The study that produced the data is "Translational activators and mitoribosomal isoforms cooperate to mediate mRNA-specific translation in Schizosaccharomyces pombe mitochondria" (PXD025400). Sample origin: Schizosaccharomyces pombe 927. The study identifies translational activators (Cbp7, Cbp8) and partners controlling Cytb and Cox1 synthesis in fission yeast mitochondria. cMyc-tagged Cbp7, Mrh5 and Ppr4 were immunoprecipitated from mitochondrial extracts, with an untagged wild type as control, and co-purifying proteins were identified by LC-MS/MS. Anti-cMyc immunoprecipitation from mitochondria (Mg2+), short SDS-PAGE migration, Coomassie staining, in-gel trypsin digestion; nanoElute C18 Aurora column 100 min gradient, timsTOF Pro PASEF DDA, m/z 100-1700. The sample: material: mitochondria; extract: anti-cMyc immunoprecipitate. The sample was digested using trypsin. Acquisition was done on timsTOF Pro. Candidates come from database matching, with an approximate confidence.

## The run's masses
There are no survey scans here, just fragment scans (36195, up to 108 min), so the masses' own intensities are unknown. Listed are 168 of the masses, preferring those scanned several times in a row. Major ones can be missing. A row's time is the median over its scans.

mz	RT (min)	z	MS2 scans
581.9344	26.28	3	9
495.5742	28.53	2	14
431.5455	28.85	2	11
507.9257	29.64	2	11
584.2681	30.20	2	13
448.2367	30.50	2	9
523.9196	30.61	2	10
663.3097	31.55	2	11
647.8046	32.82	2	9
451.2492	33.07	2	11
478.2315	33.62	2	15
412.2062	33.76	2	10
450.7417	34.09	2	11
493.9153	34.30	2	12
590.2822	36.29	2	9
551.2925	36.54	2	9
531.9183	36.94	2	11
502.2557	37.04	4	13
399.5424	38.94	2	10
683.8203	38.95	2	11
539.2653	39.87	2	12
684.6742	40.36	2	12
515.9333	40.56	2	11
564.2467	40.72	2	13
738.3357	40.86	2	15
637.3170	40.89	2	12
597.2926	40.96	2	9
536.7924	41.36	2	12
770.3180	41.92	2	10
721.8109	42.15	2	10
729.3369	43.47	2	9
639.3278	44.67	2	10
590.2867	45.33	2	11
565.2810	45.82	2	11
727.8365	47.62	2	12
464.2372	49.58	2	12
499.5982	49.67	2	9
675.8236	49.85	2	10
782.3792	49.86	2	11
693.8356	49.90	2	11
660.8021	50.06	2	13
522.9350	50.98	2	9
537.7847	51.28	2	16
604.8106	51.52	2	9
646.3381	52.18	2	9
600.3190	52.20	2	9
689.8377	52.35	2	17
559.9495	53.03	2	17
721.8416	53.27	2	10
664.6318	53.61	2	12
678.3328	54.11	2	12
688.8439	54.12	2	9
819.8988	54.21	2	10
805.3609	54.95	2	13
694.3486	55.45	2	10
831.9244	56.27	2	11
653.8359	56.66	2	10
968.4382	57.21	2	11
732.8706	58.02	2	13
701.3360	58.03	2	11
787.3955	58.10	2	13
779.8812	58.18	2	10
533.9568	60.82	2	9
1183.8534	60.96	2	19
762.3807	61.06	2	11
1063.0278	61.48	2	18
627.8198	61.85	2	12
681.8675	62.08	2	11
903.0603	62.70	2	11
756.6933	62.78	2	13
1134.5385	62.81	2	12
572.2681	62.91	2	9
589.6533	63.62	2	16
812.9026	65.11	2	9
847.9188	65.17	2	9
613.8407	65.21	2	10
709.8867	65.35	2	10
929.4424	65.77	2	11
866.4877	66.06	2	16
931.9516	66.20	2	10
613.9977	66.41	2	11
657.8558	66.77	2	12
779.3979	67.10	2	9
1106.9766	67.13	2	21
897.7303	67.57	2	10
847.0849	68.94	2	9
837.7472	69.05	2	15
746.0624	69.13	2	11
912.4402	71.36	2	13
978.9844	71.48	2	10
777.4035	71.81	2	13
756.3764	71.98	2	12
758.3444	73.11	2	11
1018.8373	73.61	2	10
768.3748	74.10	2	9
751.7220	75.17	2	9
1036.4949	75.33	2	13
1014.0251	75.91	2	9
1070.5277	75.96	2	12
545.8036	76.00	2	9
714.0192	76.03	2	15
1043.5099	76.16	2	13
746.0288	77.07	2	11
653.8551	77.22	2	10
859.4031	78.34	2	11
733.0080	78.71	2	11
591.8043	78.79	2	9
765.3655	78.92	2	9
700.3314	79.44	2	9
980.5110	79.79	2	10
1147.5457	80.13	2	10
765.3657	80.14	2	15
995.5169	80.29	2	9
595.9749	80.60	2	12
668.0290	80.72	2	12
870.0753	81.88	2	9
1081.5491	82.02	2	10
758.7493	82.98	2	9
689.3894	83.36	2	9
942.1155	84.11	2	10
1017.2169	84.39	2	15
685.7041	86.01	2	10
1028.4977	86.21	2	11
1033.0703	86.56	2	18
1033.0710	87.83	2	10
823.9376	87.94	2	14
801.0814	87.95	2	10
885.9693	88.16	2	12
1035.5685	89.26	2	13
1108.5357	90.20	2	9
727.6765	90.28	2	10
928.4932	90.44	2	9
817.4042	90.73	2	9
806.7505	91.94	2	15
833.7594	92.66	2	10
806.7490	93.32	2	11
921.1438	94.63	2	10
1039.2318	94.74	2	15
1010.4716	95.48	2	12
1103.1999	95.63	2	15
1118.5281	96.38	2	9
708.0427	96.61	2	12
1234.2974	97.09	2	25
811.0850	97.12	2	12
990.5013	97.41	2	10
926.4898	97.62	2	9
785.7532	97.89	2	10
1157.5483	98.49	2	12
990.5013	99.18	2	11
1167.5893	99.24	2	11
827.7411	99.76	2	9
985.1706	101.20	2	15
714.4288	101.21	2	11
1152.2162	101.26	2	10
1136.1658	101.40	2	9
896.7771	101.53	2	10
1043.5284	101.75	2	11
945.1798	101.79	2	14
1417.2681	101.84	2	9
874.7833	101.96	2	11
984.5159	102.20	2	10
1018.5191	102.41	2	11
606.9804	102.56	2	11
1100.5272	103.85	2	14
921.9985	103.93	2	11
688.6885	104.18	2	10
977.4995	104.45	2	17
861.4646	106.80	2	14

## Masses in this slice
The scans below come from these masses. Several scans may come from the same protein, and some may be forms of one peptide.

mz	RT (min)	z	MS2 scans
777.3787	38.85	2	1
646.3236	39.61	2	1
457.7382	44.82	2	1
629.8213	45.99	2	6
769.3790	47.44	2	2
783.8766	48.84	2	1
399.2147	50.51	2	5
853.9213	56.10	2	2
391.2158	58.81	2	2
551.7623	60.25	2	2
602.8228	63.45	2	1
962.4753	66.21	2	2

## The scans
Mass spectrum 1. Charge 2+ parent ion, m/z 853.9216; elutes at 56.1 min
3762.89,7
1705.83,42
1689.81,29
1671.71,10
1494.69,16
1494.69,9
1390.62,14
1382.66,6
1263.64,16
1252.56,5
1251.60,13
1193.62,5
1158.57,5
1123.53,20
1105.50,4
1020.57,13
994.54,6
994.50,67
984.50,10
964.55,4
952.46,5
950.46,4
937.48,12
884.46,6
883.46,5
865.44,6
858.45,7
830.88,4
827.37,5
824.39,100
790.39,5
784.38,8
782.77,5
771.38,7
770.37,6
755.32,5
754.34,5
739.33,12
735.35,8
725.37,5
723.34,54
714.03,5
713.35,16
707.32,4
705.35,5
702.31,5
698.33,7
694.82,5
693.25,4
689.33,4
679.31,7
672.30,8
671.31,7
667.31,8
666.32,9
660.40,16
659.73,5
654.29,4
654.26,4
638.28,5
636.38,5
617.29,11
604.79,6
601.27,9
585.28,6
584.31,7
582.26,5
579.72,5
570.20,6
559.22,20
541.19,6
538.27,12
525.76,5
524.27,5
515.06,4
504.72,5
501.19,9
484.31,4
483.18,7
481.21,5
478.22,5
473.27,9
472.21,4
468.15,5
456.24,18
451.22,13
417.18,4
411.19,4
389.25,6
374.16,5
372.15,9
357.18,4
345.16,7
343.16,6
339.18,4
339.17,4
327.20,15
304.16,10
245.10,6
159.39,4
Top hit: VINEQEGITGQSFER (99%)
Source protein: SAGA complex/transcription factor TFIID complex subunit Taf5 (taf5, O13282)
Peak annotations: 824.39 y7, 994.50 y9, 723.34 y6, 1123.53 y10, 456.24 b4, 713.35 b6, 327.20 b3, 1251.60 y11, 451.22 y3, 937.48 y8, 538.27 y4, 739.33 y13-NH3^2, 617.29 y11-H2O^2, 304.16 y2, 984.50 b9, 666.32 y5, 501.19 internal NEQE, 1494.69 y13, 372.15 internal NEQ, 584.31 b5, 884.46 b8+i, 770.37 b7, 865.44 b8-H2O, 883.46 b8, 374.16 internal TGQS, 339.17 internal INE-H2O, 357.18 internal INE

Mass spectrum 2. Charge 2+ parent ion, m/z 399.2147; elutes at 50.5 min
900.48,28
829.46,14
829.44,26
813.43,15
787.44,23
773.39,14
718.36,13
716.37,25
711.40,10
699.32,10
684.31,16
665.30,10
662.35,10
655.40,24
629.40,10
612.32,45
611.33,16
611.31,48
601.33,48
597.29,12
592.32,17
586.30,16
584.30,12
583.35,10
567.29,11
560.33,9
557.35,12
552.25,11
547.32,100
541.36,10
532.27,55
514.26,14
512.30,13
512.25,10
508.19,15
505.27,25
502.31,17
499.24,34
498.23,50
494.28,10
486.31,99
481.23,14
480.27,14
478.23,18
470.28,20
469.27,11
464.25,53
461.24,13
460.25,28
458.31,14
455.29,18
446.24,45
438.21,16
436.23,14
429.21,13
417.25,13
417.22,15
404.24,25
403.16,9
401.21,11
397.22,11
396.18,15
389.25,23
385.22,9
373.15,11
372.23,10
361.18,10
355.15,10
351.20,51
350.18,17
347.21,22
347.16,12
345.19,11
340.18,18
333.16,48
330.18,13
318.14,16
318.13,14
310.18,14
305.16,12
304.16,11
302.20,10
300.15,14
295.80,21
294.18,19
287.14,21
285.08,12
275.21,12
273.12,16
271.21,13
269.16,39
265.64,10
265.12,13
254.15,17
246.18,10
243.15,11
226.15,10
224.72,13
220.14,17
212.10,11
Top hit: SVLM[Oxidation]GKF (90%)
Source protein: C-8 sterol isomerase erg2 (erg2, P87113)
Peak annotations: 547.32 y5-CH4SO, 351.20 y3, 498.23 y4, 294.18 y2, 611.33 y5, 429.21 b4-H2O

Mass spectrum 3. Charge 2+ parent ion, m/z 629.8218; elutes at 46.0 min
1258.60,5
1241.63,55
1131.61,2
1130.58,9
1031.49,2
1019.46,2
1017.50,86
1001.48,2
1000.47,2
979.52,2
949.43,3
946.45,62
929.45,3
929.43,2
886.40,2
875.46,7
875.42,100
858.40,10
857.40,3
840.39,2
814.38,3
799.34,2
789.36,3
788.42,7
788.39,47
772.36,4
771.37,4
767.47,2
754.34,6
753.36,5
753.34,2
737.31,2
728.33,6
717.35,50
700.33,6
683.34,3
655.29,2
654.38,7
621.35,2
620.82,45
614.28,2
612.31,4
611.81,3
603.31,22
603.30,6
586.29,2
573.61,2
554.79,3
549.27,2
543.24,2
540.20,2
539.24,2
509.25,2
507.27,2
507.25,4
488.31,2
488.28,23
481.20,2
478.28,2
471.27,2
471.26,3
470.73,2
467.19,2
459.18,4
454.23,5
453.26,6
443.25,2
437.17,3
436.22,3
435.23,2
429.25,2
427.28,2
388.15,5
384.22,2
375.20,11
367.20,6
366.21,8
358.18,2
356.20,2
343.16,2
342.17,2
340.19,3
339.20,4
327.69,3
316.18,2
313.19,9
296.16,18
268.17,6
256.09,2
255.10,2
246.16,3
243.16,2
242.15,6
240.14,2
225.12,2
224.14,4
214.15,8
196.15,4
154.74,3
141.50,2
Top hit: QLAASANDLEAR (99%)
Source protein: C-8 sterol isomerase erg2 (erg2, P87113)
Peak annotations: 875.42 y8, 1017.50 y10, 946.45 y9, 717.35 y6, 788.39 y7, 620.82 prec-H2O^2, 488.28 y4, 603.31 y5, 296.16 b3-NH3, 375.20 y3, 858.40 y8-NH3, 313.19 b3, 1130.58 y11, 214.15 a2, 366.21 b4-H2O, 754.34 b8-NH3, 700.33 y6-NH3, 367.20 b4-NH3, 242.15 b2, 753.36 b8-H2O, 388.15 internal SAND, 454.23 b5-NH3, 771.37 b8, 224.14 b2-H2O, 246.16 y2, 471.26 b5, 857.40 y8-H2O, 1001.48 y10-NH3+i, 343.16 internal NDL, 358.18 y3-NH3, 1000.47 y10-NH3, 384.22 b4, 509.25 y10^2, 225.12 b2-NH3, 929.43 y9-NH3, 586.29 y5-NH3

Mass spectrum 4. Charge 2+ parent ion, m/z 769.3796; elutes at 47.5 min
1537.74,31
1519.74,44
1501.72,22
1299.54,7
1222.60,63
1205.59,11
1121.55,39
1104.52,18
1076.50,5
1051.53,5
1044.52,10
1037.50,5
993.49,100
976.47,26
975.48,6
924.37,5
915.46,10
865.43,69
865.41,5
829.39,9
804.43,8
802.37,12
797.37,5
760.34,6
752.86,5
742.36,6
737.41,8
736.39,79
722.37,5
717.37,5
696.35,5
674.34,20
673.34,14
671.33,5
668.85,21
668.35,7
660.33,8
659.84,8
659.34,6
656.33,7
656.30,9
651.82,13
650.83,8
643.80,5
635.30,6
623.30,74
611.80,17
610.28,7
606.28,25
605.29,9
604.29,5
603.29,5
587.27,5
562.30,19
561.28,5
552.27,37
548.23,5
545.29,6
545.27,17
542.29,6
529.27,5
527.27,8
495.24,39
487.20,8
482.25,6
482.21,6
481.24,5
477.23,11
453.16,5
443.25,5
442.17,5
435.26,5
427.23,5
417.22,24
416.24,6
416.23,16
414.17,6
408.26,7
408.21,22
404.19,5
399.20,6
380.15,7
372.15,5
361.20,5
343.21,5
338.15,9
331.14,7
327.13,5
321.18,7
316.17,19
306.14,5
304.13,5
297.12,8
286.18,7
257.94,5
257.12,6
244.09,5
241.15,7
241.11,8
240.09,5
Top hit: MALTQQELQSSSSK (99%)
Source protein: Probable dolichyl-diphosphooligosaccharide--protein glycosyltransferase subunit ost2 (ost2, O14238)
Peak annotations: 993.49 y9, 736.39 y7, 623.30 y6, 865.43 y8, 1222.60 y11, 1121.55 y10, 495.24 y5, 552.27 y10-H2O^2, 976.47 y9-NH3, 606.28 y6-NH3, 417.22 b4, 408.21 y4, 316.17 b3, 1104.52 y10-NH3, 611.80 y11^2, 545.27 b5, 673.34 b6, 802.37 b7, 477.23 y5-H2O, 915.46 b8, 605.29 y6-H2O, 656.30 b6-NH3, 660.33 y12-NH3^2+i, 659.84 y12-NH3^2, 527.27 b5-H2O, 668.35 y12^2, 321.18 y3, 975.48 y9-H2O, 659.34 y12-H2O^2, 561.28 y10^2, 603.29 y11-NH3^2

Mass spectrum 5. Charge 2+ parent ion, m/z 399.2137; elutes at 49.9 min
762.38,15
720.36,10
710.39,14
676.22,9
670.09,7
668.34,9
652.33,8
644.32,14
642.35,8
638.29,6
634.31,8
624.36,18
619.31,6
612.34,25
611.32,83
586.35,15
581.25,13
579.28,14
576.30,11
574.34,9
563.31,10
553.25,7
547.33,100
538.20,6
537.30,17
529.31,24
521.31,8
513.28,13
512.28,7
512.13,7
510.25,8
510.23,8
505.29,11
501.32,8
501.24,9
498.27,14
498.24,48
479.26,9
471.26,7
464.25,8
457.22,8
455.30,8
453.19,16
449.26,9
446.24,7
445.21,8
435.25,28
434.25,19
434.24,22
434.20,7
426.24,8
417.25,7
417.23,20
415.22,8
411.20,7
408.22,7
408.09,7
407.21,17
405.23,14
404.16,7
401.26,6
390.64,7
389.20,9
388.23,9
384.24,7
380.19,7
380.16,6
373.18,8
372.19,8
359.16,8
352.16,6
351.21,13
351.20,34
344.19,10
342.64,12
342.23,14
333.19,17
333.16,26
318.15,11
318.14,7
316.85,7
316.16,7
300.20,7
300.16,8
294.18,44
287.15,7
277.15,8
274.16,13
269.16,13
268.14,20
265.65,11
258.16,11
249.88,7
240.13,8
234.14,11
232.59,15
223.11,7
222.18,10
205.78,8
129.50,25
The same precursor as scan 2. Recurring here: that scan's y2, y3, y4 and y5.
Top hit: SVLM[Oxidation]GKF (99%)
Source protein: C-8 sterol isomerase erg2 (erg2, P87113)
Peak annotations: 547.33 y5-CH4SO, 611.32 y5, 498.24 y4, 294.18 y2, 351.20 y3, 434.24 y4-CH4SO, 333.19 y3-H2O, 710.39 y6, 277.15 y2-NH3, 300.20 b3

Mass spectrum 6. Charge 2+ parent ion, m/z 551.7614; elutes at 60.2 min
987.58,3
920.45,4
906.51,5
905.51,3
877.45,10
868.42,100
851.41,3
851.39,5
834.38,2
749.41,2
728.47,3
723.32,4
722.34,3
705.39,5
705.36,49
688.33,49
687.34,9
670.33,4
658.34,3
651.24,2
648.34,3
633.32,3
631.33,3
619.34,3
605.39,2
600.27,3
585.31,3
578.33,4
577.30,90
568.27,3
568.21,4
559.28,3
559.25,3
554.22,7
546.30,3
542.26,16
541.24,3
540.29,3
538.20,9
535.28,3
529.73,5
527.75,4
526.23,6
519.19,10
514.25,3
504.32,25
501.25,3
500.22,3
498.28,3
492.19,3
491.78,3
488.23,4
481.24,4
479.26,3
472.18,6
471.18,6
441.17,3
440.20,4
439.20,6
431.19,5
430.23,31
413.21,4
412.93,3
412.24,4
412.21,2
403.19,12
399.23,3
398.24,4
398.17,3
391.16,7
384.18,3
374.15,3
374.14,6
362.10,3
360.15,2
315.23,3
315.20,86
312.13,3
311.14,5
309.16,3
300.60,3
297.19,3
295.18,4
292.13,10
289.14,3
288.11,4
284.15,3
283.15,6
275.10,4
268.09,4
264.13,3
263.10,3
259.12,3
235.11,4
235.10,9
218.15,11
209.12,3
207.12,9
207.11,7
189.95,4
Top hit: SFYQFDPAK (99%)
Source protein: C-8 sterol isomerase erg2 (erg2, P87113)
Peak annotations: 868.42 y7, 577.30 y5, 315.20 y3, 688.33 y6-NH3, 705.36 y6, 430.23 y4, 218.15 y2, 292.13 internal YQ, 235.10 b2, 687.34 y6-H2O, 554.22 internal YQFD, 207.11 a2, 391.16 internal QFD, 283.15 internal FY-CO, 439.20 internal FYQ, 526.23 b4, 851.39 y7-NH3, 311.14 internal FY, 431.19 internal FDPA, 413.21 y4-NH3, 398.17 b3, 559.28 y5-H2O, 297.19 y3-H2O, 360.15 internal FDP, 412.21 y4-H2O

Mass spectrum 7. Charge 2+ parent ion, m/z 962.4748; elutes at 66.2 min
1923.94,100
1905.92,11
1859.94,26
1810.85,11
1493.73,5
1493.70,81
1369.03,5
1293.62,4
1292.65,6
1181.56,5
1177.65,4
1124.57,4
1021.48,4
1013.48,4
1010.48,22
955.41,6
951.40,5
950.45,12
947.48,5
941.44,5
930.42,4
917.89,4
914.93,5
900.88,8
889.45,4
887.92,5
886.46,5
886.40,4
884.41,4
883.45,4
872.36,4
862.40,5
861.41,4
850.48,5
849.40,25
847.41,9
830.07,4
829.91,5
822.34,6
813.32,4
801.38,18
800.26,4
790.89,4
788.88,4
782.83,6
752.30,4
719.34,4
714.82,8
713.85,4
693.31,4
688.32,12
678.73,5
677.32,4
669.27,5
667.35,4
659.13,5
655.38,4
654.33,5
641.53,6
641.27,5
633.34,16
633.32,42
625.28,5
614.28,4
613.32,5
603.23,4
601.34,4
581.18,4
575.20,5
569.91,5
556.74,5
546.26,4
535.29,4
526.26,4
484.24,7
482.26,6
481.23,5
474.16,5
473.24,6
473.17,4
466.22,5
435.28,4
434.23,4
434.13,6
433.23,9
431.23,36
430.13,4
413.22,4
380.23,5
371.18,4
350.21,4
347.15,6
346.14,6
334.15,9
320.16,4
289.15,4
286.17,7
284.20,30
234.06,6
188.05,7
Top hit: IIGM[Oxidation]PGDTIYVDPTSSNK (90%)
Source protein: Mitochondrial inner membrane protease subunit 1 (imp1, O74800)
Peak annotations: 1923.94 prec, 1493.70 y14, 633.32 y6, 431.23 b4, 284.20 b3, 849.40 y16^2, 1010.48 y9, 801.38 b8, 1810.85 y17, 847.41 y8, 484.24 internal PGDTI, 413.22 b4-H2O

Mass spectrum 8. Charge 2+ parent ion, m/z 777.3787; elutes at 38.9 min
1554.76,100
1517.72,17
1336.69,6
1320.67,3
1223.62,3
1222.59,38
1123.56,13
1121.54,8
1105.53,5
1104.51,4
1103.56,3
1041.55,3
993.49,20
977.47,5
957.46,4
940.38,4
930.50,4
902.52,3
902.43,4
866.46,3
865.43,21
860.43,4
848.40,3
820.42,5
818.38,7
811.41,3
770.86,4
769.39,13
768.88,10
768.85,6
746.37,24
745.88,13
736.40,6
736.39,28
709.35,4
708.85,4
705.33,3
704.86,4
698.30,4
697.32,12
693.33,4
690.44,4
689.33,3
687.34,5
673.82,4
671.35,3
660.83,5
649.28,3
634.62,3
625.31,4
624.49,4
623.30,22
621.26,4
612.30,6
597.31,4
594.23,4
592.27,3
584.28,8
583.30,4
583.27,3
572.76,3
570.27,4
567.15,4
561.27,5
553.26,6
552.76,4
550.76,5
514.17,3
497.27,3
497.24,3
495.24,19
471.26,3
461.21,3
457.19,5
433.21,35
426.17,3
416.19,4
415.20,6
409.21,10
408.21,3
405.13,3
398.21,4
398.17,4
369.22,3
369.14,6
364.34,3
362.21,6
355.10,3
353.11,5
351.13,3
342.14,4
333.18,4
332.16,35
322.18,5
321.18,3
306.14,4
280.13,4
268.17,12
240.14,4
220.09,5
Compared with scan 4, this peptide measures about 16.00 Da heavier. Recurring here: scan 4's y4, y5, y6, y7, y8, y9, y10 and y11. Moved by the same mass: scan 4's b3 to 332.16, b4 to 433.21, b5 to 561.27, b6 to 689.33, b7 to 818.38.
Top hit: M[Oxidation]ALTQQELQSSSSK (99%)
Source protein: Probable dolichyl-diphosphooligosaccharide--protein glycosyltransferase subunit ost2 (ost2, O14238)
Peak annotations: 1222.59 y11, 433.21 b4, 332.16 b3, 736.39 y7, 623.30 y6, 865.43 y8, 993.49 y9, 495.24 y5, 768.88 prec-NH3^2, 1121.54 y10, 818.38 b7, 415.20 b4-H2O, 561.27 b5, 1104.51 y10-NH3, 552.76 y10-NH3^2, 497.24 y9^2, 848.40 y8-NH3, 471.26 internal LTQQ, 497.27 b5-CH4SO, 689.33 b6, 408.21 y4

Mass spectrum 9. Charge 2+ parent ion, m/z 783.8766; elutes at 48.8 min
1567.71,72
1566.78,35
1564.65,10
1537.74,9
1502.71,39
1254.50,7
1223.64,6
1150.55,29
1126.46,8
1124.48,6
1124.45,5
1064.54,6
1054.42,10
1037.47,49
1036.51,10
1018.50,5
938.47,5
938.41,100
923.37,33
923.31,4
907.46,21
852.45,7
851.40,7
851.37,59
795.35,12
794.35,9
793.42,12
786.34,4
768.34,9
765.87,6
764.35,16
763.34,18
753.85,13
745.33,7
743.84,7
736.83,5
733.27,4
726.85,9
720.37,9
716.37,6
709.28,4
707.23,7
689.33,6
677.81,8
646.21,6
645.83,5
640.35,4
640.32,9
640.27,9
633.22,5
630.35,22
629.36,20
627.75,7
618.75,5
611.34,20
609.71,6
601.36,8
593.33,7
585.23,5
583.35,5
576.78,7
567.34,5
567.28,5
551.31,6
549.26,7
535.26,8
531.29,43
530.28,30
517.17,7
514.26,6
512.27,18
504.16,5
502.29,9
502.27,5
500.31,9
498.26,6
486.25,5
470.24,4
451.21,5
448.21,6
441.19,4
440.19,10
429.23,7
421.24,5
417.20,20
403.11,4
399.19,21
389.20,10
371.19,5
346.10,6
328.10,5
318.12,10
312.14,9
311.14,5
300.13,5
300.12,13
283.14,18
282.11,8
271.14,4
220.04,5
Top hit: ESTVLVSGGSDC[Carbamidomethyl]TVR (99%)
Source protein: SAGA complex/transcription factor TFIID complex subunit Taf5 (taf5, O13282)
Peak annotations: 938.41 y9, 851.37 y8, 1037.47 y10, 530.28 b5, 1150.55 y11, 399.19 b4-H2O, 417.20 b4, 629.36 b6, 611.34 b6-H2O, 512.27 b5-H2O, 300.12 b3-H2O, 318.12 b3, 389.20 a4, 794.35 y7, 502.29 a5, 601.36 a6, 535.26 y4, 716.37 b7

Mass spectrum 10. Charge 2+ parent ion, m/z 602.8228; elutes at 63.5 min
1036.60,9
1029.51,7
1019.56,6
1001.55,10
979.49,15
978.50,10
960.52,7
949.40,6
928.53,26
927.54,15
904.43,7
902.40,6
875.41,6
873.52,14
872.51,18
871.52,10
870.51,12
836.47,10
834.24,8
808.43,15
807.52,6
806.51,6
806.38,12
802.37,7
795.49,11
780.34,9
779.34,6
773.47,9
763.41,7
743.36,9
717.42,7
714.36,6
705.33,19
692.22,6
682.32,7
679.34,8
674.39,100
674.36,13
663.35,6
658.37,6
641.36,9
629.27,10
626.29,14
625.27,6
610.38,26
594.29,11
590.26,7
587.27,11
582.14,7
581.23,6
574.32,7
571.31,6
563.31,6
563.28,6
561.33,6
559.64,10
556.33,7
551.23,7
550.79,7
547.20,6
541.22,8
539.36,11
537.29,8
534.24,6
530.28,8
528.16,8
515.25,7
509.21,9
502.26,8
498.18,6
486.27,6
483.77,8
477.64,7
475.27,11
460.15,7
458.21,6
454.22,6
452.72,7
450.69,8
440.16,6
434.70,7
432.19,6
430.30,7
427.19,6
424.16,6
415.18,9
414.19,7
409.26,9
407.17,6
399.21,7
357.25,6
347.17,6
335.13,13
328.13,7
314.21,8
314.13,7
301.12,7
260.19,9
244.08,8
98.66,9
Top hit: NYGPVPM[Oxidation]GLIK (99%)
Source protein: Mitochondrial inner membrane protease subunit 1 (imp1, O74800)
Peak annotations: 674.39 y6, 927.54 y9, 335.13 b3, 870.51 y8, 260.19 y2, 773.47 y7, 537.29 y10-NH3^2, 430.30 y4, 432.19 b4, 806.51 y8-CH4SO

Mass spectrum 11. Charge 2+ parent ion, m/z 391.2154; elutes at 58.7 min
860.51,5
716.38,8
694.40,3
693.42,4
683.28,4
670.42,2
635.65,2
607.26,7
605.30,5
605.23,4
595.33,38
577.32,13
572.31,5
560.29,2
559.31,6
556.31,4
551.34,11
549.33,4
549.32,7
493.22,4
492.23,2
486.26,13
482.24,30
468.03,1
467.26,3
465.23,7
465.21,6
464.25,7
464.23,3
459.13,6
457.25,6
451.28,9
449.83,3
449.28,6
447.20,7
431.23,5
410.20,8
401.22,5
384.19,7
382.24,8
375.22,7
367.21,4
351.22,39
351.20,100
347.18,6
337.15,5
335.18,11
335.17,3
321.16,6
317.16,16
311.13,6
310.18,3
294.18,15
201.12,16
Against scan 5, the neutral mass is about 16.00 Da lighter. Recurring here: that scan's y2 and y3. Shifted by that mass: that scan's y4 to 482.24, y5 to 595.33, y6 to 694.40.
Top hit: SVLMGKF (99%)
Source protein: C-8 sterol isomerase erg2 (erg2, P87113)
Peak annotations: 351.20 y3, 595.33 y5, 482.24 y4, 317.16 internal MGK, 294.18 y2, 465.21 y4-NH3, 431.23 b4, 694.40 y6, 464.23 y4-H2O

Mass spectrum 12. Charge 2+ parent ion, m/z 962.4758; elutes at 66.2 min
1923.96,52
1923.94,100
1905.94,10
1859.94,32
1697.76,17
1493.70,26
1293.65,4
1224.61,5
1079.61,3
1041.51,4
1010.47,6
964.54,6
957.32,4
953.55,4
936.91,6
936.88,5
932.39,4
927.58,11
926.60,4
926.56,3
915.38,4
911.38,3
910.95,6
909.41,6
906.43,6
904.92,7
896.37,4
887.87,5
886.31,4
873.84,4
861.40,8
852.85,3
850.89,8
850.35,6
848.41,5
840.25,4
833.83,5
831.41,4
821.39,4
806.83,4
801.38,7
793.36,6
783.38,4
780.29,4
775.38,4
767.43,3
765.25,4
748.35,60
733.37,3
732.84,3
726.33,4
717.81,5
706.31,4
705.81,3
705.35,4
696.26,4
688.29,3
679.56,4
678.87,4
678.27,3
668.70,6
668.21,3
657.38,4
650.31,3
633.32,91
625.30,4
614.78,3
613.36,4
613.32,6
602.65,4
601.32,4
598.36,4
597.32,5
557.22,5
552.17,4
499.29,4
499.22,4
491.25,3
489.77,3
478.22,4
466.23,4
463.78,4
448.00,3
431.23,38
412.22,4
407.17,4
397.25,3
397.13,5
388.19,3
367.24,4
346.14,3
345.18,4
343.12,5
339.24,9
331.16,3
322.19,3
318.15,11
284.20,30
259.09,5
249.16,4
Same precursor as scan 7 and at about the same time. Recurring here: scan 7's b3, b4, b8, y6, y9 and y14.
Top hit: IIGM[Oxidation]PGDTIYVDPTSSNK (90%)
Source protein: Mitochondrial inner membrane protease subunit 1 (imp1, O74800)
Peak annotations: 1923.94 prec, 633.32 y6, 748.35 y7, 431.23 b4, 284.20 b3, 1493.70 y14, 1697.76 y16, 318.15 internal IGM[Oxidation], 801.38 b8, 1010.47 y9, 1224.61 y11, 783.38 b8-H2O, 491.25 internal IYVD, 331.16 y3-NH3

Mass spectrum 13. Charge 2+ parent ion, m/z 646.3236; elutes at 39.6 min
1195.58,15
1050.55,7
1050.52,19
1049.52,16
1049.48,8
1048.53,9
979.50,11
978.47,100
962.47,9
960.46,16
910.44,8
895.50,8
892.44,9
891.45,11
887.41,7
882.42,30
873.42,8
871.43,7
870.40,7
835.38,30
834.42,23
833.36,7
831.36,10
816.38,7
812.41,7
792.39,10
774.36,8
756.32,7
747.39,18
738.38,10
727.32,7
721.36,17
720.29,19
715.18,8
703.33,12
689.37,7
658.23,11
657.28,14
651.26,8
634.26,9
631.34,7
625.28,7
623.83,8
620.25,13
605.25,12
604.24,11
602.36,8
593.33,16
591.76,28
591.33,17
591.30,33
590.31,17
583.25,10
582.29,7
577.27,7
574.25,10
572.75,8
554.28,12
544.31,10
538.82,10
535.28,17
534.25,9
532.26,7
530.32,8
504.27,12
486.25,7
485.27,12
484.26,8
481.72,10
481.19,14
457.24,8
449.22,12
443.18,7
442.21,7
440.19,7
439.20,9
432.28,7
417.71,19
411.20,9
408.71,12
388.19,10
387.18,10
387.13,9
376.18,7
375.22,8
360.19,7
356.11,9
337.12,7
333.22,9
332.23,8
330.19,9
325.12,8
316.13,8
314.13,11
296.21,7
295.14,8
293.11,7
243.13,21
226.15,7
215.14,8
Top hit: LEASGSGVSVEEK (99%)
Source protein: SAGA complex/transcription factor TFIID complex subunit Taf5 (taf5, O13282)
Peak annotations: 978.47 y10, 591.30 y5, 834.42 y8, 243.13 b2, 417.71 y8^2, 1050.52 y11+i, 747.39 y7, 1049.52 y11, 960.46 y10-H2O, 504.27 y4, 408.71 y8-H2O^2, 891.45 y9, 215.14 a2, 873.42 y9-H2O, 486.25 y4-H2O

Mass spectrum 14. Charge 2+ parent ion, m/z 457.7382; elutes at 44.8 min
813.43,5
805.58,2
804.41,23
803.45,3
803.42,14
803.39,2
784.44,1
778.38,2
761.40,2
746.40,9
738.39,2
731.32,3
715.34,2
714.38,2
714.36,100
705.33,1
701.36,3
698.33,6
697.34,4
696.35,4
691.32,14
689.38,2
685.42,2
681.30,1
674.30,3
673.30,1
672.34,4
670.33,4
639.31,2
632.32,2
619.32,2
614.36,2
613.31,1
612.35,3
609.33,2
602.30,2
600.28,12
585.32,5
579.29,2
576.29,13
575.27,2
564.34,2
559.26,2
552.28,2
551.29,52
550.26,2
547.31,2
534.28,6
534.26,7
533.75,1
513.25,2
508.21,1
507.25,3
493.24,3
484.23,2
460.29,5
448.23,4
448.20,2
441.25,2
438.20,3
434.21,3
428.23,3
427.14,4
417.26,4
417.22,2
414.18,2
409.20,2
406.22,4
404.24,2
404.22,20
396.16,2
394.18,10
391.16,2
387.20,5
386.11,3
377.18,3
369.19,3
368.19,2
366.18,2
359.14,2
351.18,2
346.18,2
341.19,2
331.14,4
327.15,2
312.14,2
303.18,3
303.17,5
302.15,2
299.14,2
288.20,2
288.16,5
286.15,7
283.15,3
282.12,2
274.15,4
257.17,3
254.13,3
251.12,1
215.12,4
Top hit: TVYFTAGR (95%)
Source protein: C-8 sterol isomerase erg2 (erg2, P87113)
Peak annotations: 714.36 y6, 551.29 y5, 404.22 y4, 286.15 y3-NH3, 534.26 y5-NH3, 813.43 y7, 387.20 y4-NH3, 696.35 y6-H2O, 215.12 y2-NH3, 697.34 y6-NH3, 303.18 y3, 346.18 b3-H2O

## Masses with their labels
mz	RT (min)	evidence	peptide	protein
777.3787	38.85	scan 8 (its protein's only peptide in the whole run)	M[Oxidation]ALTQQELQSSSSK	ost2 (rests on one peptide)
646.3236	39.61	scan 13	LEASGSGVSVEEK	taf5
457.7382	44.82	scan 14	TVYFTAGR	erg2
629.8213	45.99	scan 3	QLAASANDLEAR	erg2
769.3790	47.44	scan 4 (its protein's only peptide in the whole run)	MALTQQELQSSSSK	ost2 (rests on one peptide)
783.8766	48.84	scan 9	ESTVLVSGGSDC[Carbamidomethyl]TVR	taf5
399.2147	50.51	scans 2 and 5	SVLM[Oxidation]GKF	erg2
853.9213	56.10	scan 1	VINEQEGITGQSFER	taf5
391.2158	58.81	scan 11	SVLMGKF	erg2
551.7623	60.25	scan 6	SFYQFDPAK	erg2
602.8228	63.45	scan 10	NYGPVPM[Oxidation]GLIK	imp1
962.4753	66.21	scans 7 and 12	IIGM[Oxidation]PGDTIYVDPTSSNK	imp1

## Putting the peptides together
- Scans 1, 9 and 13: 3 peptides of SAGA complex/transcription factor TFIID complex subunit Taf5 (taf5, O13282). These scans cover residues 34-46, 200-214 and 558-572 of its 643 residues.
- Scans 2, 3, 5, 6, 11 and 14: 4 peptides of C-8 sterol isomerase erg2 (erg2, P87113). These scans cover residues 28-36, 131-142, 202-209 and 213-219 of its 219 residues.
- Scans 7, 10 and 12: 2 peptides of Mitochondrial inner membrane protease subunit 1 (imp1, O74800). These scans cover residues 82-99 and 123-133 of its 157 residues.